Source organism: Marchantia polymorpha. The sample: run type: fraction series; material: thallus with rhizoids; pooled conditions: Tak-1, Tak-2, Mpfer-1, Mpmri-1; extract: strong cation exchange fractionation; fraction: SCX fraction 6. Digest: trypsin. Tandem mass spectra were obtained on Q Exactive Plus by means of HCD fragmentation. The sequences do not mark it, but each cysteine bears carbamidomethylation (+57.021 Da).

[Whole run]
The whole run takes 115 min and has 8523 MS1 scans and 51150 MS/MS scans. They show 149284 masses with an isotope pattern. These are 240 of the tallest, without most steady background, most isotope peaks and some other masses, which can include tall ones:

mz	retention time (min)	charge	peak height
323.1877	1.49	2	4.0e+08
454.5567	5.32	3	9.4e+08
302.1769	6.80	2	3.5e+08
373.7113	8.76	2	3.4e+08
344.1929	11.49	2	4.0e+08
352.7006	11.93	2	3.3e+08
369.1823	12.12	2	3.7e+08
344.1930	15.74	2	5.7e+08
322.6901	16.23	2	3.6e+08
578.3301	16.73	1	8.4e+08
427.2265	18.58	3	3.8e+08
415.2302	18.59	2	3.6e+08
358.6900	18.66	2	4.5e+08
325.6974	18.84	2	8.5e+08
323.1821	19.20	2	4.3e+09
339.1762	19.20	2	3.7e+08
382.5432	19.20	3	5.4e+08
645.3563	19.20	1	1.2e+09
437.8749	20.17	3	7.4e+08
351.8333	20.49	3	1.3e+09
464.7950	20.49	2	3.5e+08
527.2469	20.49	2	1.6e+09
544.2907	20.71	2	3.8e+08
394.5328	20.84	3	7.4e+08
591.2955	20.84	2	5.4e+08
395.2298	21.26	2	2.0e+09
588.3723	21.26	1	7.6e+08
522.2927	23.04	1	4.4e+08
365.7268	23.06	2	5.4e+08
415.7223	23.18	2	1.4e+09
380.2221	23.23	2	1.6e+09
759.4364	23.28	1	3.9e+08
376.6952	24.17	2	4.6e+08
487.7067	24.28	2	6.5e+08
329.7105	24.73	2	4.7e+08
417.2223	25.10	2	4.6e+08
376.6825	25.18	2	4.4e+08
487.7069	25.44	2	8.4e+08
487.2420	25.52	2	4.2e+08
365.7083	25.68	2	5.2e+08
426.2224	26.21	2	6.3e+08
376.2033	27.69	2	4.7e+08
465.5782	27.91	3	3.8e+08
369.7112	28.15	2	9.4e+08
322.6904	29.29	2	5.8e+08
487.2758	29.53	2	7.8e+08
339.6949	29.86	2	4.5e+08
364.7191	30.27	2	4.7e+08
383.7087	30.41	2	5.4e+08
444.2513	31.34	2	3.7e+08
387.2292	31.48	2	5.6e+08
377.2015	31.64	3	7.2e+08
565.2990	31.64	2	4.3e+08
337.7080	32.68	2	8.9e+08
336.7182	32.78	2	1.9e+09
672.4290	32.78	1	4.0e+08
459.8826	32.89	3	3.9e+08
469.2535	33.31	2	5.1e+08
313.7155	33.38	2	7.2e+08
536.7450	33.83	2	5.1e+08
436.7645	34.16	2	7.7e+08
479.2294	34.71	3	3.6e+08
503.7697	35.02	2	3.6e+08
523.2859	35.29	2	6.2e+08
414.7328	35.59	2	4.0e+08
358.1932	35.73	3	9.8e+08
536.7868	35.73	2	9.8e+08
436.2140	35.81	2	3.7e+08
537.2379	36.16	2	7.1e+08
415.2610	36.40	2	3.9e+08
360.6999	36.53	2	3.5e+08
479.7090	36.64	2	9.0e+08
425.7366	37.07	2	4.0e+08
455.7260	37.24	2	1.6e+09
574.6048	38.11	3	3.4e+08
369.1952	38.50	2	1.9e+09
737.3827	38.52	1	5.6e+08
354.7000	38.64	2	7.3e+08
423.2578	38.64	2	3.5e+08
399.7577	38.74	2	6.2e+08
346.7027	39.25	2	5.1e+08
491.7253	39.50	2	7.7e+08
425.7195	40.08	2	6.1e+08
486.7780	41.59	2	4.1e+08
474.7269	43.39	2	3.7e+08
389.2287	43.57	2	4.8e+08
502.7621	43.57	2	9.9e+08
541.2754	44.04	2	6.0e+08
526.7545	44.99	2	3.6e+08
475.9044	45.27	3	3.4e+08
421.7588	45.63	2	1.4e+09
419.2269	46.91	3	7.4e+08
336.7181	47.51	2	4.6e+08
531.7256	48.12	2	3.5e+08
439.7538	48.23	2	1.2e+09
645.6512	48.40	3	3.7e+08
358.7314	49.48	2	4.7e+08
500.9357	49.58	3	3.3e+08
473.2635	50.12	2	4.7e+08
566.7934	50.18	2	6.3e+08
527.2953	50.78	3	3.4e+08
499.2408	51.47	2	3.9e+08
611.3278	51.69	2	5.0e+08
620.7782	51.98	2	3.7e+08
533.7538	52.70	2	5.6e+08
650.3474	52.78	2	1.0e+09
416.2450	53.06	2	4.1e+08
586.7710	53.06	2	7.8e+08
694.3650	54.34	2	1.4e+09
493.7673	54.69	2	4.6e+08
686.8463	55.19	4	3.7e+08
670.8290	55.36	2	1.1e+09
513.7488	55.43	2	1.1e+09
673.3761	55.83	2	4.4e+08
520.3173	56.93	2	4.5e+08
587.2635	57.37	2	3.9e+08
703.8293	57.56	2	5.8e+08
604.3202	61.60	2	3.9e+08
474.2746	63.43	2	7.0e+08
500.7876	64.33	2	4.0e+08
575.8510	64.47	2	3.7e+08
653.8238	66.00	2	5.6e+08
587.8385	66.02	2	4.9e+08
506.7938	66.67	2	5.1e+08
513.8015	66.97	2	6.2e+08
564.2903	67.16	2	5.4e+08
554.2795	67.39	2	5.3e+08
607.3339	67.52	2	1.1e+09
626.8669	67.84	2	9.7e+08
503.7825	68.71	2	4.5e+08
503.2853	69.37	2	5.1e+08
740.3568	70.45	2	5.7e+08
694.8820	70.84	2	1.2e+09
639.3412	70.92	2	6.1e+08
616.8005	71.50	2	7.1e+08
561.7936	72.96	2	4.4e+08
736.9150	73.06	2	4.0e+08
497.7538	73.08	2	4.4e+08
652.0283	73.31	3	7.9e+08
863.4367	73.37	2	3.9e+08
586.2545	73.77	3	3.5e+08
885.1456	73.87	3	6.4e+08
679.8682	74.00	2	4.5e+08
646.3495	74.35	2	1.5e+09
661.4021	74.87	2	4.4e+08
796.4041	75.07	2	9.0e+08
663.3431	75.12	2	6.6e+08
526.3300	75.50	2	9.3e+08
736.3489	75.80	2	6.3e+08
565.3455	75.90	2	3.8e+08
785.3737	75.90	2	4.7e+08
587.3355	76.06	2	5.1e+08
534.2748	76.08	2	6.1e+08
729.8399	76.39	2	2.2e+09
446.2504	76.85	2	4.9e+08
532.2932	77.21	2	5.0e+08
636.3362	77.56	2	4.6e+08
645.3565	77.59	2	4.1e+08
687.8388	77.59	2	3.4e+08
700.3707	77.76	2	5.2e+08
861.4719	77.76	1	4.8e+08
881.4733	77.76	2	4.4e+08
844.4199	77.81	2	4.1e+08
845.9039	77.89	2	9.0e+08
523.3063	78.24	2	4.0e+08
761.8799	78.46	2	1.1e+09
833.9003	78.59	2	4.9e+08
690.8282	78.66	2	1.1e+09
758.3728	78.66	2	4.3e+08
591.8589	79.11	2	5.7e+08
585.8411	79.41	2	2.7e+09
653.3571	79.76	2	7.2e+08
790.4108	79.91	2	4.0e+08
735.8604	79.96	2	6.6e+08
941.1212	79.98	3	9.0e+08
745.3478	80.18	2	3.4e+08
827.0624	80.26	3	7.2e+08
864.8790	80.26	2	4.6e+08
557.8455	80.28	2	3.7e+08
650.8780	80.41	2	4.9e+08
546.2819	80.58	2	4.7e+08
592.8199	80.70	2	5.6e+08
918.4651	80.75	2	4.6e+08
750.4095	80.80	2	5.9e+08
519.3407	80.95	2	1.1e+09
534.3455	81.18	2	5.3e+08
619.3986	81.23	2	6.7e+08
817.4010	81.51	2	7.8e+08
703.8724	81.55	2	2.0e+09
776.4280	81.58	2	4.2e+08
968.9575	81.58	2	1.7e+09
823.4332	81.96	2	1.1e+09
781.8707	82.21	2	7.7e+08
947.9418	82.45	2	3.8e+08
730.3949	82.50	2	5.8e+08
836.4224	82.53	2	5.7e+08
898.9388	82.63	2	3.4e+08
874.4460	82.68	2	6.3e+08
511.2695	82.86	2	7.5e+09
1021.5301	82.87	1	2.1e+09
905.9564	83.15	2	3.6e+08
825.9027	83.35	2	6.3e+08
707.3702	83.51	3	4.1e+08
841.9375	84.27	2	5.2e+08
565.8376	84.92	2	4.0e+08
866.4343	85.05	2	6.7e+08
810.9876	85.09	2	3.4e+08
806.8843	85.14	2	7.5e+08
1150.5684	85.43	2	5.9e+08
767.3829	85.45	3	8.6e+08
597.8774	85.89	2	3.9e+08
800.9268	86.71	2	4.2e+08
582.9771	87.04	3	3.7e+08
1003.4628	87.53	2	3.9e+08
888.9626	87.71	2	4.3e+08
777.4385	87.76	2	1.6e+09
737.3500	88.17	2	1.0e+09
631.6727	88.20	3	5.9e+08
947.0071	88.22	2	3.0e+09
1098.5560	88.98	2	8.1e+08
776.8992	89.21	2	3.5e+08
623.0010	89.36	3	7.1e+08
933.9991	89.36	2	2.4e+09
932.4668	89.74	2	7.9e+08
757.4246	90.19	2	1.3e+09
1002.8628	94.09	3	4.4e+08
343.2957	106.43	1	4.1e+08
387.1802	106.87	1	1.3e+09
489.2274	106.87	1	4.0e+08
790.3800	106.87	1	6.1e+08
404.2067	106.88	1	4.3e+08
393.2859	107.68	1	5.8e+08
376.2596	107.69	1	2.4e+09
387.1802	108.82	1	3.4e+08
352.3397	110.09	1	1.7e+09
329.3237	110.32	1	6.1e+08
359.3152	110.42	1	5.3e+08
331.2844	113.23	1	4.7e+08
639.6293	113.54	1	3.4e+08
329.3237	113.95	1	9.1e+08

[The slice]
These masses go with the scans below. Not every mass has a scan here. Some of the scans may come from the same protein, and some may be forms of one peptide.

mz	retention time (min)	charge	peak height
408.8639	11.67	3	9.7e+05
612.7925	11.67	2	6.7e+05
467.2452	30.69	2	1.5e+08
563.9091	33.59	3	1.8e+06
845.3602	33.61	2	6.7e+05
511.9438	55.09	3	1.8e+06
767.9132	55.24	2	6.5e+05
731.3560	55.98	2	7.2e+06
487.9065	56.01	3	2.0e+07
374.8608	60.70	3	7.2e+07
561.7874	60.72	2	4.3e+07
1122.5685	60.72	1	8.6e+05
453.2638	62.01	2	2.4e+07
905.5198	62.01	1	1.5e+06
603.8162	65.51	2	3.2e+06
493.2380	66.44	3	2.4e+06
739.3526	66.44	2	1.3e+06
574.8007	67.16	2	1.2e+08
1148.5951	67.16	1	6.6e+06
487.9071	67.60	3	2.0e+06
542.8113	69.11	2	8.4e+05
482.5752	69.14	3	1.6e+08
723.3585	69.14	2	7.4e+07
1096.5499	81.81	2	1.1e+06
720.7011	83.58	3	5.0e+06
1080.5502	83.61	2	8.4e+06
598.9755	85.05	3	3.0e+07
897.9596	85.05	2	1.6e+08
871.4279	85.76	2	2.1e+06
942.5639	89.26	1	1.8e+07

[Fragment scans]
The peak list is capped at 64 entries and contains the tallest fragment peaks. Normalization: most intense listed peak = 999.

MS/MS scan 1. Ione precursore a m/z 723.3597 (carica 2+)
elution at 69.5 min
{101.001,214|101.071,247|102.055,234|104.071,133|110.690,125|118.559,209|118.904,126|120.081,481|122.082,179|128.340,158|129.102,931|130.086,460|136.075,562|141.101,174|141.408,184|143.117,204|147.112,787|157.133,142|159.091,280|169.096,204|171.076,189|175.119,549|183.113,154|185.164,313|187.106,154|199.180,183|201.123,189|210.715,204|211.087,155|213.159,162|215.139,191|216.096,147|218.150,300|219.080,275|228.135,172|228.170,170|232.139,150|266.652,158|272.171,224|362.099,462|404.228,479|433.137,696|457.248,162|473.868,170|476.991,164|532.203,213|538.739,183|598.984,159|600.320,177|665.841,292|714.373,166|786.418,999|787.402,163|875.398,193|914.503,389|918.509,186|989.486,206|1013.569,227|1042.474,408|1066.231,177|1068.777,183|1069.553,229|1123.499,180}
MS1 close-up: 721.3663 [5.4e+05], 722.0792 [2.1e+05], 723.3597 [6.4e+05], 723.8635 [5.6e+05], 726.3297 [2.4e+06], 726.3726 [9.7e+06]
Ions assigned:
m/z 129.102: y(1)-H2O
m/z 130.086: y(1)-NH3
m/z 147.112: y(1)
m/z 159.091: immonium W
m/z 201.123: y(2)-NH3
m/z 218.150: y(2)
m/z 219.080: a(2)
m/z 362.099: b(3)
m/z 404.228: y(3)
m/z 433.137: b(4)
m/z 532.203: b(5)
m/z 600.320: y(11)^2
m/z 665.841: y(12)^2
m/z 786.418: y(7)
m/z 914.503: y(8)
m/z 1013.569: y(9)
m/z 1042.474: b(10)
Peptide matches:
* DMDAVKPVADWAK [0.99]
From: NAD-dependent epimerase/dehydratase domain-containing protein (AXG93_369s1400, A0A176VVE5)

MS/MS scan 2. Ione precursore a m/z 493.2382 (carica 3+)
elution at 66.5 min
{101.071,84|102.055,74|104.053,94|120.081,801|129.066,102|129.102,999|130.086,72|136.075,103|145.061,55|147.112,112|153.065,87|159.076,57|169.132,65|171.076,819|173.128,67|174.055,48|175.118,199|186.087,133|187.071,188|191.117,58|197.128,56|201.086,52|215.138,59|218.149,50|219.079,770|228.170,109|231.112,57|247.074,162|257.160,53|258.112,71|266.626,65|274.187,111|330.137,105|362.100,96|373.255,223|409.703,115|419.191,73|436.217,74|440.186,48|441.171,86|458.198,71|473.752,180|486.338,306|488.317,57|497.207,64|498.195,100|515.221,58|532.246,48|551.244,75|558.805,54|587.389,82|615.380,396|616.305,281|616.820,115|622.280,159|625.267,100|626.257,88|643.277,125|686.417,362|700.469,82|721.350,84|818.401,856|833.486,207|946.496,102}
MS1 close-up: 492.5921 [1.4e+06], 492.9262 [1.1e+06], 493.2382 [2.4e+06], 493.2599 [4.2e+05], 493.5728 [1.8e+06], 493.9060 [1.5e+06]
Relative to scan 1, the neutral mass is about 31.99 Da heavier. Shared peaks include scan 1's b(3), y(1) and y(2). Shifted by that mass: that scan's y(3) to 436.217, y(7) to 818.401, y(8) to 946.496.
Ions assigned:
m/z 104.053: immonium M
m/z 129.102: y(1)-H2O
m/z 130.086: y(1)-NH3
m/z 147.112: y(1)
m/z 218.149: y(2)
m/z 219.079: a(2)
m/z 247.074: b(2)
m/z 362.100: b(3)
m/z 409.703: y(7)^2
m/z 419.191: y(3)-NH3
m/z 436.217: y(3)
m/z 473.752: y(8)^2
m/z 551.244: y(4)
m/z 558.805: y(10)^2
m/z 622.280: y(5)
m/z 643.277: b(6)-NH3
m/z 721.350: y(6)
m/z 818.401: y(7)
m/z 946.496: y(8)
Peptide matches:
* DMDAVKPVADW(diox)AK [0.90]
From: NAD-dependent epimerase/dehydratase domain-containing protein (AXG93_369s1400, A0A176VVE5)

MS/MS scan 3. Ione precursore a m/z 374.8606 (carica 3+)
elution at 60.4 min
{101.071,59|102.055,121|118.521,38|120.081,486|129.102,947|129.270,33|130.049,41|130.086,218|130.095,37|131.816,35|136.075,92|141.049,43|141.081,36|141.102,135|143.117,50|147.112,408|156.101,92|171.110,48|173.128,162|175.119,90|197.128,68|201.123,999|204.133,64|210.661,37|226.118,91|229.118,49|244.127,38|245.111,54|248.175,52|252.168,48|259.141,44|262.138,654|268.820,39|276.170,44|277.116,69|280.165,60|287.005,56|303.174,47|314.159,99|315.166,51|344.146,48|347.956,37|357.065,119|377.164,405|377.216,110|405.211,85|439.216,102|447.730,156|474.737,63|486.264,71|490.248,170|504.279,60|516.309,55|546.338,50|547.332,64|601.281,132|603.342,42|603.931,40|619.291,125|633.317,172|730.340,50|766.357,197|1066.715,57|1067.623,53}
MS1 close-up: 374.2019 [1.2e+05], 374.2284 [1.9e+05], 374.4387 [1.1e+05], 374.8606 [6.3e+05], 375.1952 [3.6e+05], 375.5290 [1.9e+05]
Ions assigned:
m/z 102.055: immonium E
m/z 120.081: immonium F
m/z 129.102: y(1)-H2O
m/z 130.086: y(1)-NH3
m/z 147.112: y(1)
m/z 201.123: a(2)
m/z 229.118: b(2)
m/z 244.127: y(2)-H2O
m/z 245.111: y(2)-NH3
m/z 248.175: int. KF-CO
m/z 262.138: y(2)
m/z 276.170: int. KF
m/z 277.116: int. FE
m/z 344.146: int. LDD
m/z 377.164: y(3)
m/z 405.211: int. KFE
m/z 439.216: y(7)-NH3^2
m/z 447.730: y(7)^2
m/z 486.264: b(4)-H2O
m/z 490.248: y(4)
m/z 504.279: b(4)
m/z 601.281: y(5)-H2O
m/z 619.291: y(5)
m/z 633.317: b(5)
m/z 766.357: y(6)
Peptide matches:
* DIKFELDDK [0.99]
From: NAD-dependent epimerase/dehydratase domain-containing protein (AXG93_369s1400, A0A176VVE5)

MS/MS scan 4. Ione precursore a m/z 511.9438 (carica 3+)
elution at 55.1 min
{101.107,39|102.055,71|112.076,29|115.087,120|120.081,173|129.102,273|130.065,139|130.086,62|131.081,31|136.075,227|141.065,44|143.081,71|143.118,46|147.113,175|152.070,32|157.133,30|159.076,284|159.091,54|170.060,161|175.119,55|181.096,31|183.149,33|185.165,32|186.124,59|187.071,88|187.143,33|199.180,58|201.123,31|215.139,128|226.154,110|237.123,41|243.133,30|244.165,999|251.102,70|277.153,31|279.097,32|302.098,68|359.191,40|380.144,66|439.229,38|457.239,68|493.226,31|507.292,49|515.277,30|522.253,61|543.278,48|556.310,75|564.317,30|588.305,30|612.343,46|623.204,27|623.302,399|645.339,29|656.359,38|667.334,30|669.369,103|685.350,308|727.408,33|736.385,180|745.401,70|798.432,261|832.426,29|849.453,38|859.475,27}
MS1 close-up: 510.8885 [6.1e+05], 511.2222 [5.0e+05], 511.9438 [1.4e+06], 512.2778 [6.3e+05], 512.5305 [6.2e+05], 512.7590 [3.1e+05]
Ions assigned:
m/z 101.107: immonium K
m/z 102.055: immonium E
m/z 115.087: a(2)
m/z 129.102: y(1)-H2O
m/z 130.086: y(1)-NH3
m/z 136.075: immonium Y
m/z 143.081: b(2)
m/z 147.113: y(1)
m/z 186.124: int. GK
m/z 187.143: int. IT-CO
m/z 215.139: int. IT
m/z 226.154: y(2)-H2O
m/z 243.133: int. EI
m/z 244.165: y(2)
m/z 251.102: int. YD-CO
m/z 279.097: int. YD
m/z 359.191: y(3)
m/z 380.144: int. TYD
m/z 439.229: b(5)-H2O
m/z 457.239: b(5)
m/z 493.226: int. ITYD
m/z 522.253: y(4)
m/z 556.310: b(6)
m/z 623.302: y(5)
m/z 667.334: b(7)-H2O
m/z 685.350: b(7)
m/z 736.385: y(6)
m/z 798.432: b(8)
Peptide matches:
* AAGKEVEIITYDPK [0.99]
From: NAD-dependent epimerase/dehydratase domain-containing protein (AXG93_369s1400, A0A176VVE5)

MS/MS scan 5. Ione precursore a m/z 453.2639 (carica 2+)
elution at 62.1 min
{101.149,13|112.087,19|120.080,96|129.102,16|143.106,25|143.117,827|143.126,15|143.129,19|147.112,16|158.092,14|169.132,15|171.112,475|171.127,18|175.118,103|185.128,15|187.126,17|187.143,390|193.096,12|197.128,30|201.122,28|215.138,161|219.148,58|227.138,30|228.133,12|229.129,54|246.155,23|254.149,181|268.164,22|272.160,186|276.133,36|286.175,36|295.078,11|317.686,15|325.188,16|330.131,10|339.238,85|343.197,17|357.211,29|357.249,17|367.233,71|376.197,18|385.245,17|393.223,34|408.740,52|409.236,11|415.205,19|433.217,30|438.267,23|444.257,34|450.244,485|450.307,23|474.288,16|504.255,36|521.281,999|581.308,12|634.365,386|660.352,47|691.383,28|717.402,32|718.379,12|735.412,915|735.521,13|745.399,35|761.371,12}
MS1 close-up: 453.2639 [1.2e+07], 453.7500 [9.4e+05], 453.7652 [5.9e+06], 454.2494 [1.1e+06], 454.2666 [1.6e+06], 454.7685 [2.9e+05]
Ions assigned:
m/z 112.087: immonium R-NH3
m/z 120.080: immonium F
m/z 143.117: a(2)
m/z 158.092: y(1)-NH3
m/z 171.112: b(2)
m/z 175.118: y(1)
m/z 185.128: int. LA
m/z 187.143: int. TL-CO
m/z 197.128: int. TL-H2O
m/z 201.122: int. VT
m/z 215.138: int. TL
m/z 229.129: y(2)-NH3
m/z 246.155: y(2)
m/z 254.149: b(3)-H2O
m/z 268.164: int. TLA-H2O
m/z 272.160: b(3)
m/z 276.133: int. AGF
m/z 286.175: int. TLA
m/z 317.686: y(6)^2
m/z 343.197: int. TLAG
m/z 357.249: a(4)
m/z 367.233: b(4)-H2O
m/z 376.197: y(3)-NH3
m/z 385.245: b(4)
m/z 393.223: y(3)
m/z 408.740: y(8)-H2O^2
m/z 433.217: y(4)-NH3
m/z 438.267: b(5)-H2O
m/z 444.257: parent-H2O^2
m/z 450.244: y(4)
m/z 504.255: y(5)-NH3
m/z 521.281: y(5)
m/z 634.365: y(6)
m/z 717.402: y(7)-H2O
m/z 718.379: y(7)-NH3
m/z 735.412: y(7)
Peptide matches:
* AVTLAGFAR [0.99]
From: NAD-dependent epimerase/dehydratase domain-containing protein (AXG93_369s1400, A0A176VVE5)

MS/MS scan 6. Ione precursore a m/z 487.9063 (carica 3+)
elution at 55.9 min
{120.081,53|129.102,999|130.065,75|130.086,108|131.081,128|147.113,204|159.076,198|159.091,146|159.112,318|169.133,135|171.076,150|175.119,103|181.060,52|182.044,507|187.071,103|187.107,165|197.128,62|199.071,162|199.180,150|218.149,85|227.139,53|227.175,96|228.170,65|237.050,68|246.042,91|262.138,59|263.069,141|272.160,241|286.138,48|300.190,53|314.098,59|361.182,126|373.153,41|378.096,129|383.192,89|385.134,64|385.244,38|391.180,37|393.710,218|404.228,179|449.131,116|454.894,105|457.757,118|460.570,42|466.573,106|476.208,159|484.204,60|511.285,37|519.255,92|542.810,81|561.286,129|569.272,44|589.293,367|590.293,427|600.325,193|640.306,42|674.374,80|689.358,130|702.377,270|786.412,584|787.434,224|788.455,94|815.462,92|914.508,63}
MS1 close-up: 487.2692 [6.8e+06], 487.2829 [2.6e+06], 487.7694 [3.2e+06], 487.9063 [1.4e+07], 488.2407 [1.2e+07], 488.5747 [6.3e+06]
Relative to scan 1, the neutral mass is about 15.99 Da heavier. The peaks in common include scan 1's y(1), y(2), y(3), y(7), y(8) and y(11)^2. Shifted by that mass: scan 1's b(3) to 378.096, b(4) to 449.131.
Ions assigned:
m/z 129.102: y(1)-H2O
m/z 130.086: y(1)-NH3
m/z 147.113: y(1)
m/z 159.091: immonium W
m/z 199.071: b(2)-CH4SO
m/z 218.149: y(2)
m/z 263.069: b(2)
m/z 286.138: int. DAV
m/z 314.098: b(3)-CH4SO
m/z 373.153: int. ADW
m/z 378.096: b(3)
m/z 383.192: int. PVAD
m/z 385.134: b(4)-CH4SO
m/z 393.710: y(7)^2
m/z 404.228: y(3)
m/z 449.131: b(4)
m/z 457.757: y(8)^2
m/z 466.573: parent-CH4SO^3
m/z 484.204: b(5)-CH4SO
m/z 519.255: y(4)
m/z 542.810: y(10)^2
m/z 569.272: int. PVADW
m/z 590.293: y(5)
m/z 600.325: y(11)^2
m/z 640.306: int. PVADWA
m/z 689.358: y(6)
m/z 786.412: y(7)
m/z 914.508: y(8)
Peptide matches:
* DM(ox)DAVKPVADWAK [0.99]
From: NAD-dependent epimerase/dehydratase domain-containing protein (AXG93_369s1400, A0A176VVE5)
Apparently also in the isolation window: SALLLDADR [z=2] - b(2) 159.076, y(1) 175.119, b(3) 272.160, y(3) 361.182, b(4) 385.244, y(4) 476.208, y(5) 589.293, y(6) 702.377, y(7) 815.462

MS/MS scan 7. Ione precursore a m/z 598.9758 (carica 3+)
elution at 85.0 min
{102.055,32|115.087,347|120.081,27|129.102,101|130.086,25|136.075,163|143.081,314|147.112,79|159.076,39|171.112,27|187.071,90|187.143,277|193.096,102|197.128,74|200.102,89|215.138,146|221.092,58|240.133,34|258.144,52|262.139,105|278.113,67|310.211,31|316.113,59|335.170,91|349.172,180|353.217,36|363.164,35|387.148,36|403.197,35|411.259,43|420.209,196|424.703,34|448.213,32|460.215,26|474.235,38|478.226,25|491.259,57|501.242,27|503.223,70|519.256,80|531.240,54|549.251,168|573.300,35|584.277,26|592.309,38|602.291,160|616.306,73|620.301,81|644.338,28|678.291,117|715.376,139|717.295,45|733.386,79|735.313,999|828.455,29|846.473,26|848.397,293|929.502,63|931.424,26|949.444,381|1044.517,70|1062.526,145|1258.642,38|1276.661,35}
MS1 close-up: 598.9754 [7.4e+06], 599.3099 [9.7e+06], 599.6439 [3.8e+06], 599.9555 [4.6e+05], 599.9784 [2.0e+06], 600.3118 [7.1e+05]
Ions assigned:
m/z 102.055: immonium E
m/z 115.087: a(2)
m/z 129.102: y(1)-H2O
m/z 130.086: y(1)-NH3
m/z 136.075: immonium Y
m/z 143.081: b(2)
m/z 147.112: y(1)
m/z 159.076: int. AS
m/z 171.112: int. LG
m/z 187.071: int. GE
m/z 187.143: int. TI-CO
m/z 193.096: int. GY-CO
m/z 197.128: int. TI-H2O
m/z 200.102: b(3)
m/z 215.138: int. TI
m/z 221.092: int. GY
m/z 240.133: int. GVT-H2O
m/z 258.144: int. GVT
m/z 262.139: y(2)
m/z 278.113: int. GYG
m/z 316.113: int. GEE
m/z 335.170: a(4)
m/z 349.172: y(3)
m/z 363.164: b(4)
m/z 387.148: int. GEEA
m/z 420.209: y(4)
m/z 424.703: y(8)^2
m/z 491.259: a(6)
m/z 501.242: b(6)-H2O
m/z 519.256: b(6)
m/z 531.240: y(5)-H2O
m/z 549.251: y(5)
m/z 592.309: a(7)
m/z 602.291: b(7)-H2O
m/z 620.301: b(7)
m/z 678.291: y(6)
m/z 715.376: b(8)-H2O
m/z 733.386: b(8)
m/z 735.313: y(7)
m/z 828.455: b(9)-H2O
m/z 846.473: b(9)
m/z 848.397: y(8)
m/z 929.502: b(10)-H2O
m/z 949.444: y(9)
m/z 1044.517: y(10)-H2O
m/z 1062.526: y(10)
m/z 1258.642: y(12)-H2O
m/z 1276.661: y(12)
Peptide matches:
* AAGYGVTILTLGEEASDK [0.99]
From: NAD-dependent epimerase/dehydratase domain-containing protein (AXG93_369s1400, A0A176VVE5)

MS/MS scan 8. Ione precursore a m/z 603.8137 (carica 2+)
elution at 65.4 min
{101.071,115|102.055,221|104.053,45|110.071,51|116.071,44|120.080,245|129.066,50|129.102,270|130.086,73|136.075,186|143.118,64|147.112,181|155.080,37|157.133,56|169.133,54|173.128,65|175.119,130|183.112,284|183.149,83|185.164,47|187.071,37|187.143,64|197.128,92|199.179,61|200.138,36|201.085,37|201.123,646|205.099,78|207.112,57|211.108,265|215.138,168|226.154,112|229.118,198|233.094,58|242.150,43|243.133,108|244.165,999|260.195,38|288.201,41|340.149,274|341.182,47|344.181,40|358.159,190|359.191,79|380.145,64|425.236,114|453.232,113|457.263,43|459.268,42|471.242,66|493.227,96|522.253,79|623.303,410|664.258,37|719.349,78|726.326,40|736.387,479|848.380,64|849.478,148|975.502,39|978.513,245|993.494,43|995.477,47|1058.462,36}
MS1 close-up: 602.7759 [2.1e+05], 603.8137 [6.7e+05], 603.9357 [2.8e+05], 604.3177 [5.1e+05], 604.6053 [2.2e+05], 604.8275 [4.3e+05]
Against scan 4, this peptide measures about 327.20 Da lighter. Shared peaks include scan 4's y(1), y(2), y(3), y(4), y(5) and y(6). Moved by the same mass: that scan's b(6) to 229.118 (b(2) here), b(7) to 358.159 (b(3) here), b(8) to 471.242 (b(4) here).
Ions assigned:
m/z 102.055: a(1)
m/z 129.102: y(1)-H2O
m/z 130.086: y(1)-NH3
m/z 136.075: immonium Y
m/z 147.112: y(1)
m/z 187.143: int. IT-CO
m/z 197.128: int. IT-H2O
m/z 201.123: a(2)
m/z 211.108: b(2)-H2O
m/z 215.138: int. IT
m/z 226.154: y(2)-H2O
m/z 229.118: b(2)
m/z 243.133: int. EI
m/z 244.165: y(2)
m/z 340.149: b(3)-H2O
m/z 341.182: y(3)-H2O
m/z 358.159: b(3)
m/z 359.191: y(3)
m/z 380.145: int. TYD
m/z 425.236: y(7)^2
m/z 453.232: b(4)-H2O
m/z 457.263: int. EIIT
m/z 471.242: b(4)
m/z 493.227: int. ITYD
m/z 522.253: y(4)
m/z 623.303: y(5)
m/z 719.349: y(6)-NH3
m/z 736.387: y(6)
m/z 849.478: y(7)
m/z 978.513: y(8)
Peptide matches:
* EVEIITYDPK [0.99]
From: NAD-dependent epimerase/dehydratase domain-containing protein (AXG93_369s1400, A0A176VVE5)

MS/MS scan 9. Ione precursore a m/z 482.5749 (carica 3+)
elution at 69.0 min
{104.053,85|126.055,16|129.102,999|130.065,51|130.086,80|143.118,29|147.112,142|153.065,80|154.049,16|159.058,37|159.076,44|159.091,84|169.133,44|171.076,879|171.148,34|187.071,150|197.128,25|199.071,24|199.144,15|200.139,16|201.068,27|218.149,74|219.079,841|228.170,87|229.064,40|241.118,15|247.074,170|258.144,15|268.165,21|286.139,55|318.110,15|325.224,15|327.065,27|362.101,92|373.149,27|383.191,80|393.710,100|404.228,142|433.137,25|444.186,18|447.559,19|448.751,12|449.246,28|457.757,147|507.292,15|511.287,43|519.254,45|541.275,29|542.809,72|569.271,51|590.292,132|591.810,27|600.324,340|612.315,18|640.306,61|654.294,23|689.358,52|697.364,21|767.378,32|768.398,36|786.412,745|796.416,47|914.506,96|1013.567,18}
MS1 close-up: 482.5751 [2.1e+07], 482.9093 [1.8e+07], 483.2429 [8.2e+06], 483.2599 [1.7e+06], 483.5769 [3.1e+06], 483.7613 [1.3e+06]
The same neutral mass as scan 1, in a different charge state and at about the same time. Recurring here: that scan's b(4), y(1), y(2), y(3), y(7), y(8), y(9) and y(11)^2.
Ions assigned:
m/z 104.053: immonium M
m/z 129.102: y(1)-H2O
m/z 130.086: y(1)-NH3
m/z 147.112: y(1)
m/z 159.076: int. DA-CO
m/z 159.091: immonium W
m/z 169.133: int. PV-CO
m/z 187.071: int. DA
m/z 197.128: int. PV
m/z 200.139: y(2)-H2O
m/z 218.149: y(2)
m/z 219.079: a(2)
m/z 228.170: int. VK
m/z 229.064: b(2)-H2O
m/z 247.074: b(2)
m/z 268.165: int. PVA
m/z 286.139: int. DAV
m/z 318.110: int. MDA
m/z 325.224: int. VKP
m/z 362.101: b(3)
m/z 373.149: int. ADW
m/z 383.191: int. PVAD
m/z 393.710: y(7)^2
m/z 404.228: y(3)
m/z 433.137: b(4)
m/z 444.186: int. ADWA
m/z 448.751: y(8)-H2O^2
m/z 449.246: y(8)-NH3^2
m/z 457.757: y(8)^2
m/z 507.292: y(9)^2
m/z 519.254: y(4)
m/z 542.809: y(10)^2
m/z 569.271: int. PVADW
m/z 590.292: y(5)
m/z 591.810: y(11)-NH3^2
m/z 600.324: y(11)^2
m/z 640.306: int. PVADWA
m/z 689.358: y(6)
m/z 768.398: y(7)-H2O
m/z 786.412: y(7)
m/z 914.506: y(8)
m/z 1013.567: y(9)
Peptide matches:
* DMDAVKPVADWAK [0.99]
From: NAD-dependent epimerase/dehydratase domain-containing protein (AXG93_369s1400, A0A176VVE5)

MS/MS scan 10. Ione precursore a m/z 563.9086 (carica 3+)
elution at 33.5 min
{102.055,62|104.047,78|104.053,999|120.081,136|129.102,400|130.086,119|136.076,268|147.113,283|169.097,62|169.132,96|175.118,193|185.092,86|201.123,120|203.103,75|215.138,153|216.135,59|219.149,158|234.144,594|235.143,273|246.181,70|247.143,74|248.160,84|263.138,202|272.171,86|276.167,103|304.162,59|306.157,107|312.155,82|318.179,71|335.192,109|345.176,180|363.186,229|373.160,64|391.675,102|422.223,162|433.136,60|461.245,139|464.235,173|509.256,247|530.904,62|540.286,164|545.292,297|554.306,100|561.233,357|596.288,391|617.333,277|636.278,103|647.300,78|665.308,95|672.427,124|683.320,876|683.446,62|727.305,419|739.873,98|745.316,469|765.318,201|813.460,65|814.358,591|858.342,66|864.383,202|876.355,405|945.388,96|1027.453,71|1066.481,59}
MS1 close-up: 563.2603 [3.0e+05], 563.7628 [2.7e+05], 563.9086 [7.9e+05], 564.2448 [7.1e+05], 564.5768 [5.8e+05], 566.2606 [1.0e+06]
Ions assigned:
m/z 102.055: immonium E
m/z 104.053: immonium M
m/z 129.102: y(1)-H2O
m/z 130.086: y(1)-NH3
m/z 147.113: y(1)
m/z 185.092: int. PS
m/z 203.103: y(4)-NH3^2
m/z 248.160: y(2)
m/z 335.192: y(3)
m/z 373.160: b(7)^2
m/z 422.223: y(4)
m/z 433.136: int. EGMD
m/z 509.256: y(5)
m/z 561.233: b(5)
m/z 596.288: y(6)
m/z 665.308: y(7)-H2O
m/z 683.320: y(7)
m/z 727.305: b(7)-H2O
m/z 745.316: b(7)
m/z 814.358: y(8)
m/z 858.342: b(8)-H2O
m/z 876.355: b(8)
Peptide matches:
* KEGMDPSMMSSSSSTK [0.99]
From: Uncharacterized protein (AXG93_1130s1750, A0A176VHW9)

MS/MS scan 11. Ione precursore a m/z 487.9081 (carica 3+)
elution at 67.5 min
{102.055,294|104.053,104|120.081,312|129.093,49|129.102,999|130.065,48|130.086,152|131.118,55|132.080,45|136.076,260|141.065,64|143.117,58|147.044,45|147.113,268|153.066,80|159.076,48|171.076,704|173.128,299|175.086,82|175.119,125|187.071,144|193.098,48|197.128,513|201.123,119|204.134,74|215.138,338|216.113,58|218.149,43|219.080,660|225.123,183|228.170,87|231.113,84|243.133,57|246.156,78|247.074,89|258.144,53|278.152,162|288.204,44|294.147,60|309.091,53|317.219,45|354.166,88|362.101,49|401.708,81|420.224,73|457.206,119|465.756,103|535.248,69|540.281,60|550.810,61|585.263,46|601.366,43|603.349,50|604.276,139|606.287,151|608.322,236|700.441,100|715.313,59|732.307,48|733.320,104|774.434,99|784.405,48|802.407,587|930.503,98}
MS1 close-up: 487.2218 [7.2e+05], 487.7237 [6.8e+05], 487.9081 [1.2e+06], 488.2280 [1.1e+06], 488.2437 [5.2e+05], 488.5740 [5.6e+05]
Compared with scan 1, the neutral mass is about 16.00 Da heavier. Shared peaks include that scan's b(3), y(1) and y(2). Moved by the same mass, divided by the ion's charge: scan 1's y(3) to 420.224, y(7) to 802.407, y(8) to 930.503, y(11)^2 to 608.322.
Ions assigned:
m/z 104.053: immonium M
m/z 129.102: y(1)-H2O
m/z 130.086: y(1)-NH3
m/z 147.113: y(1)
m/z 201.123: y(2)-NH3
m/z 218.149: y(2)
m/z 219.080: a(2)
m/z 247.074: b(2)
m/z 362.101: b(3)
m/z 401.708: y(7)^2
m/z 420.224: y(3)
m/z 465.756: y(8)^2
m/z 535.248: y(4)
m/z 550.810: y(10)^2
m/z 585.263: int. PVADW(ox)
m/z 606.287: y(5)
m/z 608.322: y(11)^2
m/z 784.405: y(7)-H2O
m/z 802.407: y(7)
m/z 930.503: y(8)
Peptide matches:
* DMDAVKPVADW(ox)AK [0.90]
From: NAD-dependent epimerase/dehydratase domain-containing protein (AXG93_369s1400, A0A176VVE5)

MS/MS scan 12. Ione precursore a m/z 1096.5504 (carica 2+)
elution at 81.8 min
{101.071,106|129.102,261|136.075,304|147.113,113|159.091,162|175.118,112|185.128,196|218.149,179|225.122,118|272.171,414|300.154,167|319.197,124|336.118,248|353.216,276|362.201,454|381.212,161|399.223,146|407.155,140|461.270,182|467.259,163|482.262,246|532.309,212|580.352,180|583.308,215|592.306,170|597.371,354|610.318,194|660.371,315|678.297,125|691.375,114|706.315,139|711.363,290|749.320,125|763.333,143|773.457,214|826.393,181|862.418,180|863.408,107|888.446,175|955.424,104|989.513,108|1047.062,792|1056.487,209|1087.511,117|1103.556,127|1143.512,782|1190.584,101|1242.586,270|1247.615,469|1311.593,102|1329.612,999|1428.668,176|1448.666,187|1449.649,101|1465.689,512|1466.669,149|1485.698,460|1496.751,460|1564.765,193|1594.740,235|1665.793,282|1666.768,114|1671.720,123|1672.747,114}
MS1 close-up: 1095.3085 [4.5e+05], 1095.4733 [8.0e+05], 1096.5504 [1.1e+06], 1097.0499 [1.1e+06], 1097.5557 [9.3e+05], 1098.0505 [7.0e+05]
Ions assigned:
m/z 101.071: immonium Q
m/z 129.102: y(1)-H2O
m/z 147.113: y(1)
m/z 159.091: immonium W
m/z 218.149: y(2)
m/z 225.122: b(2)-H2O
m/z 300.154: b(3)
m/z 362.201: y(4)
m/z 381.212: b(4)-H2O
m/z 399.223: b(4)
m/z 461.270: y(5)
m/z 532.309: y(6)
m/z 610.318: b(6)-H2O
m/z 660.371: y(8)
m/z 773.457: y(9)
m/z 989.513: y(11)
m/z 1103.556: y(12)
m/z 1190.584: y(13)
m/z 1247.615: y(14)
m/z 1448.666: y(15)-NH3
m/z 1465.689: y(15)
m/z 1564.765: y(16)
m/z 1665.793: y(17)
Peptide matches:
* ELGVQTVW(diox)GSNTDIGAAVGSAK [0.90]
From: NAD-dependent epimerase/dehydratase domain-containing protein (AXG93_369s1400, A0A176VVE5)

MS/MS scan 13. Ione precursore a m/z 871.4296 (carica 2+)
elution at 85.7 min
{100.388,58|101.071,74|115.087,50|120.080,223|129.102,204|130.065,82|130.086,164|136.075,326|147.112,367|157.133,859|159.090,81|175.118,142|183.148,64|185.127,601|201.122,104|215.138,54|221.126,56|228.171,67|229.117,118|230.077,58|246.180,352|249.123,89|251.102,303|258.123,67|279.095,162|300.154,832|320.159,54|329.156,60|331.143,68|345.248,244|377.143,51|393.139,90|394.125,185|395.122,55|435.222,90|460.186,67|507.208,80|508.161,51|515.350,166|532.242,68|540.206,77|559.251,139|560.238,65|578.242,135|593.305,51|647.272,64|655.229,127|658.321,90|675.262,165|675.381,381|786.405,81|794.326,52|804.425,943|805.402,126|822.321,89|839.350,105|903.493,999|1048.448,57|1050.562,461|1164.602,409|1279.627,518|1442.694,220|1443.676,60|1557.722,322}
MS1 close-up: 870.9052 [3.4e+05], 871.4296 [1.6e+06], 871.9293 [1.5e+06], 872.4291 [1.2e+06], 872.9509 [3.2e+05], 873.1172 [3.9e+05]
Ions assigned:
m/z 120.080: immonium F
m/z 129.102: y(1)-H2O
m/z 130.086: y(1)-NH3
m/z 136.075: immonium Y
m/z 147.112: y(1)
m/z 157.133: a(2)
m/z 185.127: b(2)
m/z 201.122: int. LD-CO
m/z 228.171: y(2)-H2O
m/z 229.117: int. LD
m/z 230.077: int. DN
m/z 246.180: y(2)
m/z 251.102: int. DY-CO
m/z 279.095: int. DY
m/z 300.154: b(3)
m/z 331.143: int. CGL
m/z 345.248: y(3)
m/z 377.143: int. DNF
m/z 393.139: int. YDN
m/z 394.125: int. DYD
m/z 460.186: int. ECGL
m/z 507.208: int. LDYD
m/z 508.161: int. DYDN
m/z 515.350: y(5)
m/z 540.206: int. YDNF
m/z 578.242: b(5)
m/z 675.262: b(6)-NH3
m/z 675.381: y(6)
m/z 804.425: y(7)
m/z 822.321: b(7)-NH3
m/z 839.350: b(7)
m/z 903.493: y(8)
m/z 1050.562: y(9)
m/z 1164.602: y(10)
m/z 1279.627: y(11)
m/z 1442.694: y(12)
m/z 1557.722: y(13)
Peptide matches:
* ALDYDNFVECGLVVK [0.99]
From: EF-hand domain-containing protein (AXG93_3661s1420, A0A176VKN6)

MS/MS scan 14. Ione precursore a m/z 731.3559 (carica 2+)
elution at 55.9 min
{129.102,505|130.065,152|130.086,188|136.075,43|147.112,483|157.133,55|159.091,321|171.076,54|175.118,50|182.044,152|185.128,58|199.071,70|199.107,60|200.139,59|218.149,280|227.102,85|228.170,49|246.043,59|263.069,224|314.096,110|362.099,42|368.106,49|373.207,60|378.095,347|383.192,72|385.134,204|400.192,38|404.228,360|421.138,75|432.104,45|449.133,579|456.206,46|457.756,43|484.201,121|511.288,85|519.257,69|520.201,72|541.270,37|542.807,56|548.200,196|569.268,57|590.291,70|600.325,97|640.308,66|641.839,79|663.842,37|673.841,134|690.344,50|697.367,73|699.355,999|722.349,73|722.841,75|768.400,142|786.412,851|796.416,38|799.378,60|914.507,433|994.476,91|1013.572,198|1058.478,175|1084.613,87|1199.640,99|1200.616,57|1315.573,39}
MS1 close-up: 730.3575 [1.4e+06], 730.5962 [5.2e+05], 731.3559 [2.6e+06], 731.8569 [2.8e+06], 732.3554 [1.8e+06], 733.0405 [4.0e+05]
The same neutral mass as scan 6, at another charge and at about the same time. Shared peaks include that scan's y(3), y(4), y(5), y(7), y(8), y(8)^2, y(10)^2 and y(11)^2.
Ions assigned:
m/z 129.102: y(1)-H2O
m/z 130.086: y(1)-NH3
m/z 147.112: y(1)
m/z 159.091: immonium W
m/z 199.071: b(2)-CH4SO
m/z 200.139: y(2)-H2O
m/z 218.149: y(2)
m/z 228.170: int. VK
m/z 263.069: b(2)
m/z 314.096: b(3)-CH4SO
m/z 378.095: b(3)
m/z 383.192: int. PVAD
m/z 385.134: b(4)-CH4SO
m/z 404.228: y(3)
m/z 421.138: a(4)
m/z 449.133: b(4)
m/z 457.756: y(8)^2
m/z 484.201: b(5)-CH4SO
m/z 519.257: y(4)
m/z 542.807: y(10)^2
m/z 548.200: b(5)
m/z 569.268: int. PVADW
m/z 590.291: y(5)
m/z 600.325: y(11)^2
m/z 640.308: int. PVADWA
m/z 641.839: y(12)-CH4SO^2
m/z 673.841: y(12)^2
m/z 699.355: parent-CH4SO^2
m/z 722.349: parent-H2O^2
m/z 722.841: parent-NH3^2
m/z 768.400: y(7)-H2O
m/z 786.412: y(7)
m/z 914.507: y(8)
m/z 994.476: b(10)-CH4SO
m/z 1013.572: y(9)
m/z 1058.478: b(10)
m/z 1084.613: y(10)
m/z 1199.640: y(11)
Peptide matches:
* DM(ox)DAVKPVADWAK [0.99]
From: NAD-dependent epimerase/dehydratase domain-containing protein (AXG93_369s1400, A0A176VVE5)

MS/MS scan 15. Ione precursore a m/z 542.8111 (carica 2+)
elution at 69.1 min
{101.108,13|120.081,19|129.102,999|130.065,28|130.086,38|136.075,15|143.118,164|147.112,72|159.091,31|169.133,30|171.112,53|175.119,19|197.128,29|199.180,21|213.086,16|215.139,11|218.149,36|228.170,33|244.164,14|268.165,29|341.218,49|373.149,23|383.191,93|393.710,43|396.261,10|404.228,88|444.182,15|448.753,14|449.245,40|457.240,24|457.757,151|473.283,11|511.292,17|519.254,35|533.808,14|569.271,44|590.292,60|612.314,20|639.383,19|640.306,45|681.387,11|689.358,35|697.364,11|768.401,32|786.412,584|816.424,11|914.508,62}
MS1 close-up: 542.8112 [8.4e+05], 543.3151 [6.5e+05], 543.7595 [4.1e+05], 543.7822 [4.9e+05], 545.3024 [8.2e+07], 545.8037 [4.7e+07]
Compared with scan 9, the neutral mass is about 361.10 Da lighter. The two peak together, so the shorter may have broken off the longer in the ion source. The peaks in common include that scan's y(3), y(4), y(5), y(6), y(7), y(7)^2, y(8) and y(8)^2.
Ions assigned:
m/z 101.108: immonium K
m/z 129.102: y(1)-H2O
m/z 130.086: y(1)-NH3
m/z 143.118: a(2)
m/z 147.112: y(1)
m/z 159.091: immonium W
m/z 169.133: int. PV-CO
m/z 171.112: b(2)
m/z 197.128: int. PV
m/z 218.149: y(2)
m/z 228.170: int. VK
m/z 268.165: int. PVA
m/z 373.149: int. ADW
m/z 383.191: int. PVAD
m/z 393.710: y(7)^2
m/z 396.261: b(4)
m/z 404.228: y(3)
m/z 448.753: y(8)-H2O^2
m/z 449.245: y(8)-NH3^2
m/z 457.757: y(8)^2
m/z 519.254: y(4)
m/z 533.808: parent-H2O^2
m/z 569.271: int. PVADW
m/z 590.292: y(5)
m/z 640.306: int. PVADWA
m/z 681.387: b(7)
m/z 689.358: y(6)
m/z 768.401: y(7)-H2O
m/z 786.412: y(7)
m/z 914.508: y(8)
Peptide matches:
* AVKPVADWAK [0.99]
From: NAD-dependent epimerase/dehydratase domain-containing protein (AXG93_369s1400, A0A176VVE5)

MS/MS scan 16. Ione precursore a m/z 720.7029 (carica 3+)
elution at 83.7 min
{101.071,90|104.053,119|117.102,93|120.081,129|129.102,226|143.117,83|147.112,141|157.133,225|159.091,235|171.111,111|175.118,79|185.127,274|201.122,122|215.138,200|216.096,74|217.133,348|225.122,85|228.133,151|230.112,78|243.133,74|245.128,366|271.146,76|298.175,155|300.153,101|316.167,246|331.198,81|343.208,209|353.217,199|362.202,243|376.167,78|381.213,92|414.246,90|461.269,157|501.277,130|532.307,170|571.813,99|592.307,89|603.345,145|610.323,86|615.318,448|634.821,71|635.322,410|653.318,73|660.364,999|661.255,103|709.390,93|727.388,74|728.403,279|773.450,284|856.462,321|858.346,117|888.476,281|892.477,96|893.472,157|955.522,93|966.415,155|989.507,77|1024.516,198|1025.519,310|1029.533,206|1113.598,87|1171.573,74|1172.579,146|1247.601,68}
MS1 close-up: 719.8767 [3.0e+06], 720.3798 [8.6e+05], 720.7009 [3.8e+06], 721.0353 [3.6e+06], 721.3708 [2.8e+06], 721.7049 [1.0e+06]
Relative to scan 12, the neutral mass is about 32.00 Da lighter. Recurring here: scan 12's b(3), y(1), y(4), y(5), y(6), y(8) and y(9).
Ions assigned:
m/z 101.071: immonium Q
m/z 129.102: y(1)-H2O
m/z 143.117: int. LG-CO
m/z 147.112: y(1)
m/z 159.091: immonium W
m/z 171.111: int. LG
m/z 201.122: y(2)-NH3
m/z 215.138: a(2)
m/z 216.096: int. NT
m/z 225.122: b(2)-H2O
m/z 228.133: int. VQ
m/z 230.112: int. QT
m/z 243.133: b(2)
m/z 300.153: b(3)
m/z 362.202: y(4)
m/z 381.213: b(4)-H2O
m/z 461.269: y(5)
m/z 532.307: y(6)
m/z 603.345: y(7)
m/z 610.323: b(6)-H2O
m/z 660.364: y(8)
m/z 709.390: b(7)-H2O
m/z 727.388: b(7)
m/z 773.450: y(9)
m/z 888.476: y(10)
m/z 1171.573: b(11)
m/z 1172.579: y(13)-H2O
Peptide matches:
* ELGVQTVWGSNTDIGAAVGSAK [0.99]
From: NAD-dependent epimerase/dehydratase domain-containing protein (AXG93_369s1400, A0A176VVE5)

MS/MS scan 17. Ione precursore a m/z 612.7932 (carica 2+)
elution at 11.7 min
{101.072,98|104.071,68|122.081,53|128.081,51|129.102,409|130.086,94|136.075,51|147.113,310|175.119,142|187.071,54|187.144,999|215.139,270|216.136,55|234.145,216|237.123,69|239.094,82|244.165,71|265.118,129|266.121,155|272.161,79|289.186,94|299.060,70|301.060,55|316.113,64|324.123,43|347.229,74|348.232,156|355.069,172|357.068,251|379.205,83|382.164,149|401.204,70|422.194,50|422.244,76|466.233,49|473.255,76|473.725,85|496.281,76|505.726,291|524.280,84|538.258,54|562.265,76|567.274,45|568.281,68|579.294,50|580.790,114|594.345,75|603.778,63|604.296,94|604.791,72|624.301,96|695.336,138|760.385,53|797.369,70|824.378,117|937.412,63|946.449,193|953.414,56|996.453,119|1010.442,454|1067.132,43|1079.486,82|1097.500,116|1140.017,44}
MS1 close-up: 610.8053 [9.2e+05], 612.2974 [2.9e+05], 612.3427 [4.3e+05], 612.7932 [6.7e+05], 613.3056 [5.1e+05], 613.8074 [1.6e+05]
Ions assigned:
m/z 129.102: y(1)-H2O
m/z 130.086: y(1)-NH3
m/z 147.113: y(1)
m/z 187.071: int. GE
m/z 187.144: a(2)
m/z 215.139: b(2)
m/z 244.165: a(3)
m/z 272.161: b(3)
m/z 316.113: int. GEE
m/z 401.204: b(4)
m/z 422.244: y(3)
m/z 473.725: y(9)-CH4SO^2
m/z 505.726: y(9)^2
m/z 562.265: y(10)^2
m/z 580.790: parent-CH4SO^2
m/z 603.778: parent-H2O^2
m/z 624.301: y(5)
m/z 695.336: y(6)
m/z 760.385: y(7)-CH4SO
m/z 824.378: y(7)
m/z 946.449: y(9)-CH4SO
m/z 953.414: y(8)
m/z 1010.442: y(9)
Peptide matches:
* TLGEEASDKM(ox)K [0.99]
From: NAD-dependent epimerase/dehydratase domain-containing protein (AXG93_369s1400, A0A176VVE5)

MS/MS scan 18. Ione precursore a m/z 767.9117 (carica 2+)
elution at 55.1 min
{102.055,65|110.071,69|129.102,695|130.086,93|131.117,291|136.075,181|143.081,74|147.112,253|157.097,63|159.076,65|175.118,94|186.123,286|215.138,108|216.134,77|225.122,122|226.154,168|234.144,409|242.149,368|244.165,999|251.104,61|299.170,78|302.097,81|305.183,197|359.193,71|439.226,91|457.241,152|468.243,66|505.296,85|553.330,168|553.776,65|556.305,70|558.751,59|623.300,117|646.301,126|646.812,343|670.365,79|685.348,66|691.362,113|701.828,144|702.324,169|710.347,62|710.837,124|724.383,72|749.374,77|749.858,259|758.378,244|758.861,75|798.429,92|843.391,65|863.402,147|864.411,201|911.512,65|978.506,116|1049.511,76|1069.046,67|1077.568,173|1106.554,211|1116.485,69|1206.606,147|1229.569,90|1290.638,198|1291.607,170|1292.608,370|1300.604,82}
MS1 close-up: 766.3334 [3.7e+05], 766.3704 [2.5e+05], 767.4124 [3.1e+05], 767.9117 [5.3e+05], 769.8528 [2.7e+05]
Ions assigned:
m/z 102.055: immonium E
m/z 129.102: y(1)-H2O
m/z 130.086: y(1)-NH3
m/z 136.075: immonium Y
m/z 143.081: b(2)
m/z 147.112: y(1)
m/z 226.154: y(2)-H2O
m/z 244.165: y(2)
m/z 359.193: y(3)
m/z 439.226: b(5)-H2O
m/z 457.241: b(5)
m/z 556.305: b(6)
m/z 623.300: y(5)
m/z 685.348: b(7)
m/z 798.429: b(8)
m/z 911.512: b(9)
m/z 978.506: y(8)
m/z 1077.568: y(9)
m/z 1206.606: y(10)
m/z 1290.638: b(12)
Peptide matches:
* AAGKEVEIITYDPK at M+1 [0.99]
From: NAD-dependent epimerase/dehydratase domain-containing protein (AXG93_369s1400, A0A176VVE5)

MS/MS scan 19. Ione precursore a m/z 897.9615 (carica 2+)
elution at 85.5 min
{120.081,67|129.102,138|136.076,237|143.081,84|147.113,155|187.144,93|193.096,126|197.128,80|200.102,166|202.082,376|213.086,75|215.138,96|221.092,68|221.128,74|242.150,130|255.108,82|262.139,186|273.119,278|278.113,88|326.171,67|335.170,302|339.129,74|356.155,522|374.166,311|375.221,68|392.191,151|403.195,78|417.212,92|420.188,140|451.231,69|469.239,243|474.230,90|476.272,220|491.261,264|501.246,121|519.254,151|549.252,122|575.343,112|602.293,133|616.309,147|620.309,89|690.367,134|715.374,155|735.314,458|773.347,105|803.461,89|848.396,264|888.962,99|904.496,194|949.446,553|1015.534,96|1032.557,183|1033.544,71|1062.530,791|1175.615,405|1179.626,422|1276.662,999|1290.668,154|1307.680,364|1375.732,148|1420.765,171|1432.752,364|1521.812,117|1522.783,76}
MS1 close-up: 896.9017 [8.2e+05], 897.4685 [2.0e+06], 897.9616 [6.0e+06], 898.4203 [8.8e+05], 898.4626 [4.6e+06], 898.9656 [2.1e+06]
Same neutral mass as scan 7, at another charge and at about the same time. Shared peaks include scan 7's y(1), y(2), y(5), y(7), y(8), y(9), y(10) and y(12).
Ions assigned:
m/z 129.102: y(1)-H2O
m/z 136.076: immonium Y
m/z 143.081: b(2)
m/z 147.113: y(1)
m/z 187.144: int. TI-CO
m/z 193.096: int. GY-CO
m/z 197.128: int. TI-H2O
m/z 200.102: b(3)
m/z 215.138: int. TI
m/z 221.092: int. GY
m/z 262.139: y(2)
m/z 278.113: int. GYG
m/z 392.191: a(5)
m/z 420.188: b(5)
m/z 491.261: a(6)
m/z 501.246: b(6)-H2O
m/z 519.254: b(6)
m/z 549.252: y(5)
m/z 602.293: b(7)-H2O
m/z 620.309: b(7)
m/z 715.374: b(8)-H2O
m/z 735.314: y(7)
m/z 848.396: y(8)
m/z 888.962: parent-H2O^2
m/z 949.446: y(9)
m/z 1062.530: y(10)
m/z 1175.615: y(11)
m/z 1276.662: y(12)
m/z 1432.752: y(14)
Peptide matches:
* AAGYGVTILTLGEEASDK [0.99]
From: NAD-dependent epimerase/dehydratase domain-containing protein (AXG93_369s1400, A0A176VVE5)
Apparently also in the isolation window: NSATIQFQTLDVTLDK [z=2] - b(2) 202.082, b(3) 273.119, b(4) 374.166, y(3) 375.221, y(4) 476.272, y(5) 575.343, y(6) 690.367, y(8) 904.496, y(9) 1032.557, y(10) 1179.626, y(11) 1307.680, y(12) 1420.765, y(13) 1521.812

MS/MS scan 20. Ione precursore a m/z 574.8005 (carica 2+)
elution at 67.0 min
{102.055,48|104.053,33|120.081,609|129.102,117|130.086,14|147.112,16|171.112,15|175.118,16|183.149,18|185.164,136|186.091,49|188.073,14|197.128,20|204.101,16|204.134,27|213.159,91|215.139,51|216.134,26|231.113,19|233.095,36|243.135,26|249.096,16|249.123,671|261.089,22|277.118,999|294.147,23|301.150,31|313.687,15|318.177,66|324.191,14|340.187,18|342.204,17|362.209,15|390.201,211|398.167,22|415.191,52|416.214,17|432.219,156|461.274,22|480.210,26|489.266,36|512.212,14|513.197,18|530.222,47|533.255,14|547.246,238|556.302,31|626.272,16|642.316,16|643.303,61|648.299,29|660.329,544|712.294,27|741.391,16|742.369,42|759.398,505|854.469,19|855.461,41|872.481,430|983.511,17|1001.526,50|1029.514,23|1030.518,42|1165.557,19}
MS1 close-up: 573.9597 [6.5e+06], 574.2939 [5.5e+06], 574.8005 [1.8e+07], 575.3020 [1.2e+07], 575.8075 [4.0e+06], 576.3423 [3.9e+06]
Ions assigned:
m/z 102.055: immonium E
m/z 120.081: immonium F
m/z 129.102: y(1)-H2O
m/z 130.086: y(1)-NH3
m/z 147.112: y(1)
m/z 185.164: int. IV-CO
m/z 204.134: y(2)
m/z 213.159: int. IV
m/z 215.139: int. EI-CO
m/z 243.135: int. EI
m/z 249.123: a(2)
m/z 277.118: b(2)
m/z 301.150: y(3)-NH3
m/z 318.177: y(3)
m/z 324.191: int. EIV-H2O
m/z 342.204: int. EIV
m/z 362.209: a(3)
m/z 390.201: b(3)
m/z 415.191: y(4)-NH3
m/z 432.219: y(4)
m/z 461.274: a(4)
m/z 489.266: b(4)
m/z 530.222: y(5)-NH3
m/z 547.246: y(5)
m/z 642.316: y(6)-H2O
m/z 643.303: y(6)-NH3
m/z 660.329: y(6)
m/z 741.391: y(7)-H2O
m/z 742.369: y(7)-NH3
m/z 759.398: y(7)
m/z 854.469: y(8)-H2O
m/z 855.461: y(8)-NH3
m/z 872.481: y(8)
m/z 983.511: y(9)-H2O
m/z 1001.526: y(9)
Peptide matches:
* FEIVLDNNGK [0.99]
From: NAD-dependent epimerase/dehydratase domain-containing protein (AXG93_369s1400, A0A176VVE5)

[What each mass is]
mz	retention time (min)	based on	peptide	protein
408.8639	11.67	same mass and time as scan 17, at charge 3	TLGEEASDKM(ox)K	NAD-dependent epimerase/dehydratase domain-containing protein (A0A176VVE5)
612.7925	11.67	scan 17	TLGEEASDKM(ox)K	NAD-dependent epimerase/dehydratase domain-containing protein (A0A176VVE5)
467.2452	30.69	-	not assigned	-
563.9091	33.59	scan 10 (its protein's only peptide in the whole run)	KEGMDPSMMSSSSSTK	Uncharacterized protein (A0A176VHW9) (rests on one peptide)
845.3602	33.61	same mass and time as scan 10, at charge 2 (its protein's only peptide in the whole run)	KEGMDPSMMSSSSSTK	Uncharacterized protein (A0A176VHW9) (rests on one peptide)
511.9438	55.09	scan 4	AAGKEVEIITYDPK	NAD-dependent epimerase/dehydratase domain-containing protein (A0A176VVE5)
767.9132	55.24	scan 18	AAGKEVEIITYDPK at M+1	NAD-dependent epimerase/dehydratase domain-containing protein (A0A176VVE5)
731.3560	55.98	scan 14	DM(ox)DAVKPVADWAK	NAD-dependent epimerase/dehydratase domain-containing protein (A0A176VVE5)
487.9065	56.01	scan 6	DM(ox)DAVKPVADWAK	NAD-dependent epimerase/dehydratase domain-containing protein (A0A176VVE5)
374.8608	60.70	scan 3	DIKFELDDK	NAD-dependent epimerase/dehydratase domain-containing protein (A0A176VVE5)
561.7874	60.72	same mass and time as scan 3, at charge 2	DIKFELDDK	NAD-dependent epimerase/dehydratase domain-containing protein (A0A176VVE5)
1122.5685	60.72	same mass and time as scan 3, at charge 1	DIKFELDDK	NAD-dependent epimerase/dehydratase domain-containing protein (A0A176VVE5)
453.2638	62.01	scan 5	AVTLAGFAR	NAD-dependent epimerase/dehydratase domain-containing protein (A0A176VVE5)
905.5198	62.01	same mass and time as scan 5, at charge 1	AVTLAGFAR	NAD-dependent epimerase/dehydratase domain-containing protein (A0A176VVE5)
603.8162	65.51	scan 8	EVEIITYDPK	NAD-dependent epimerase/dehydratase domain-containing protein (A0A176VVE5)
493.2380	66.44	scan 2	DMDAVKPVADW(diox)AK	NAD-dependent epimerase/dehydratase domain-containing protein (A0A176VVE5)
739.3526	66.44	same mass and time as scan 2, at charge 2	DMDAVKPVADW(diox)AK	NAD-dependent epimerase/dehydratase domain-containing protein (A0A176VVE5)
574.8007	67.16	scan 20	FEIVLDNNGK	NAD-dependent epimerase/dehydratase domain-containing protein (A0A176VVE5)
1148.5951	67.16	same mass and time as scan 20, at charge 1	FEIVLDNNGK	NAD-dependent epimerase/dehydratase domain-containing protein (A0A176VVE5)
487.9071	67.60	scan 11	DMDAVKPVADW(ox)AK	NAD-dependent epimerase/dehydratase domain-containing protein (A0A176VVE5)
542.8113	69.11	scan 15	AVKPVADWAK	NAD-dependent epimerase/dehydratase domain-containing protein (A0A176VVE5)
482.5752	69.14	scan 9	DMDAVKPVADWAK	NAD-dependent epimerase/dehydratase domain-containing protein (A0A176VVE5)
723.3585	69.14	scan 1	DMDAVKPVADWAK	NAD-dependent epimerase/dehydratase domain-containing protein (A0A176VVE5)
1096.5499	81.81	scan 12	ELGVQTVW(diox)GSNTDIGAAVGSAK	NAD-dependent epimerase/dehydratase domain-containing protein (A0A176VVE5)
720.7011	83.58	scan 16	ELGVQTVWGSNTDIGAAVGSAK	NAD-dependent epimerase/dehydratase domain-containing protein (A0A176VVE5)
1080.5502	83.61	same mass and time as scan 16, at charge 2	ELGVQTVWGSNTDIGAAVGSAK	NAD-dependent epimerase/dehydratase domain-containing protein (A0A176VVE5)
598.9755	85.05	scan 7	AAGYGVTILTLGEEASDK	NAD-dependent epimerase/dehydratase domain-containing protein (A0A176VVE5)
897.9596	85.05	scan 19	AAGYGVTILTLGEEASDK	NAD-dependent epimerase/dehydratase domain-containing protein (A0A176VVE5)
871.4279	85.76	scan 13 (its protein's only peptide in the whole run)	ALDYDNFVECGLVVK	EF-hand domain-containing protein (A0A176VKN6) (rests on one peptide)
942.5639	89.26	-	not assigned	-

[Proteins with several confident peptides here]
- Scans 1, 2, 3, 4, 5, 6, 7, 8, 9, 11, 12, 14, 15, 16, 17, 18, 19 and 20: 10 peptides of NAD-dependent epimerase/dehydratase domain-containing protein (AXG93_369s1400, A0A176VVE5). These scans cover residues 114-133, 198-242, 367-375, 380-393 and 449-457 of its 468 residues.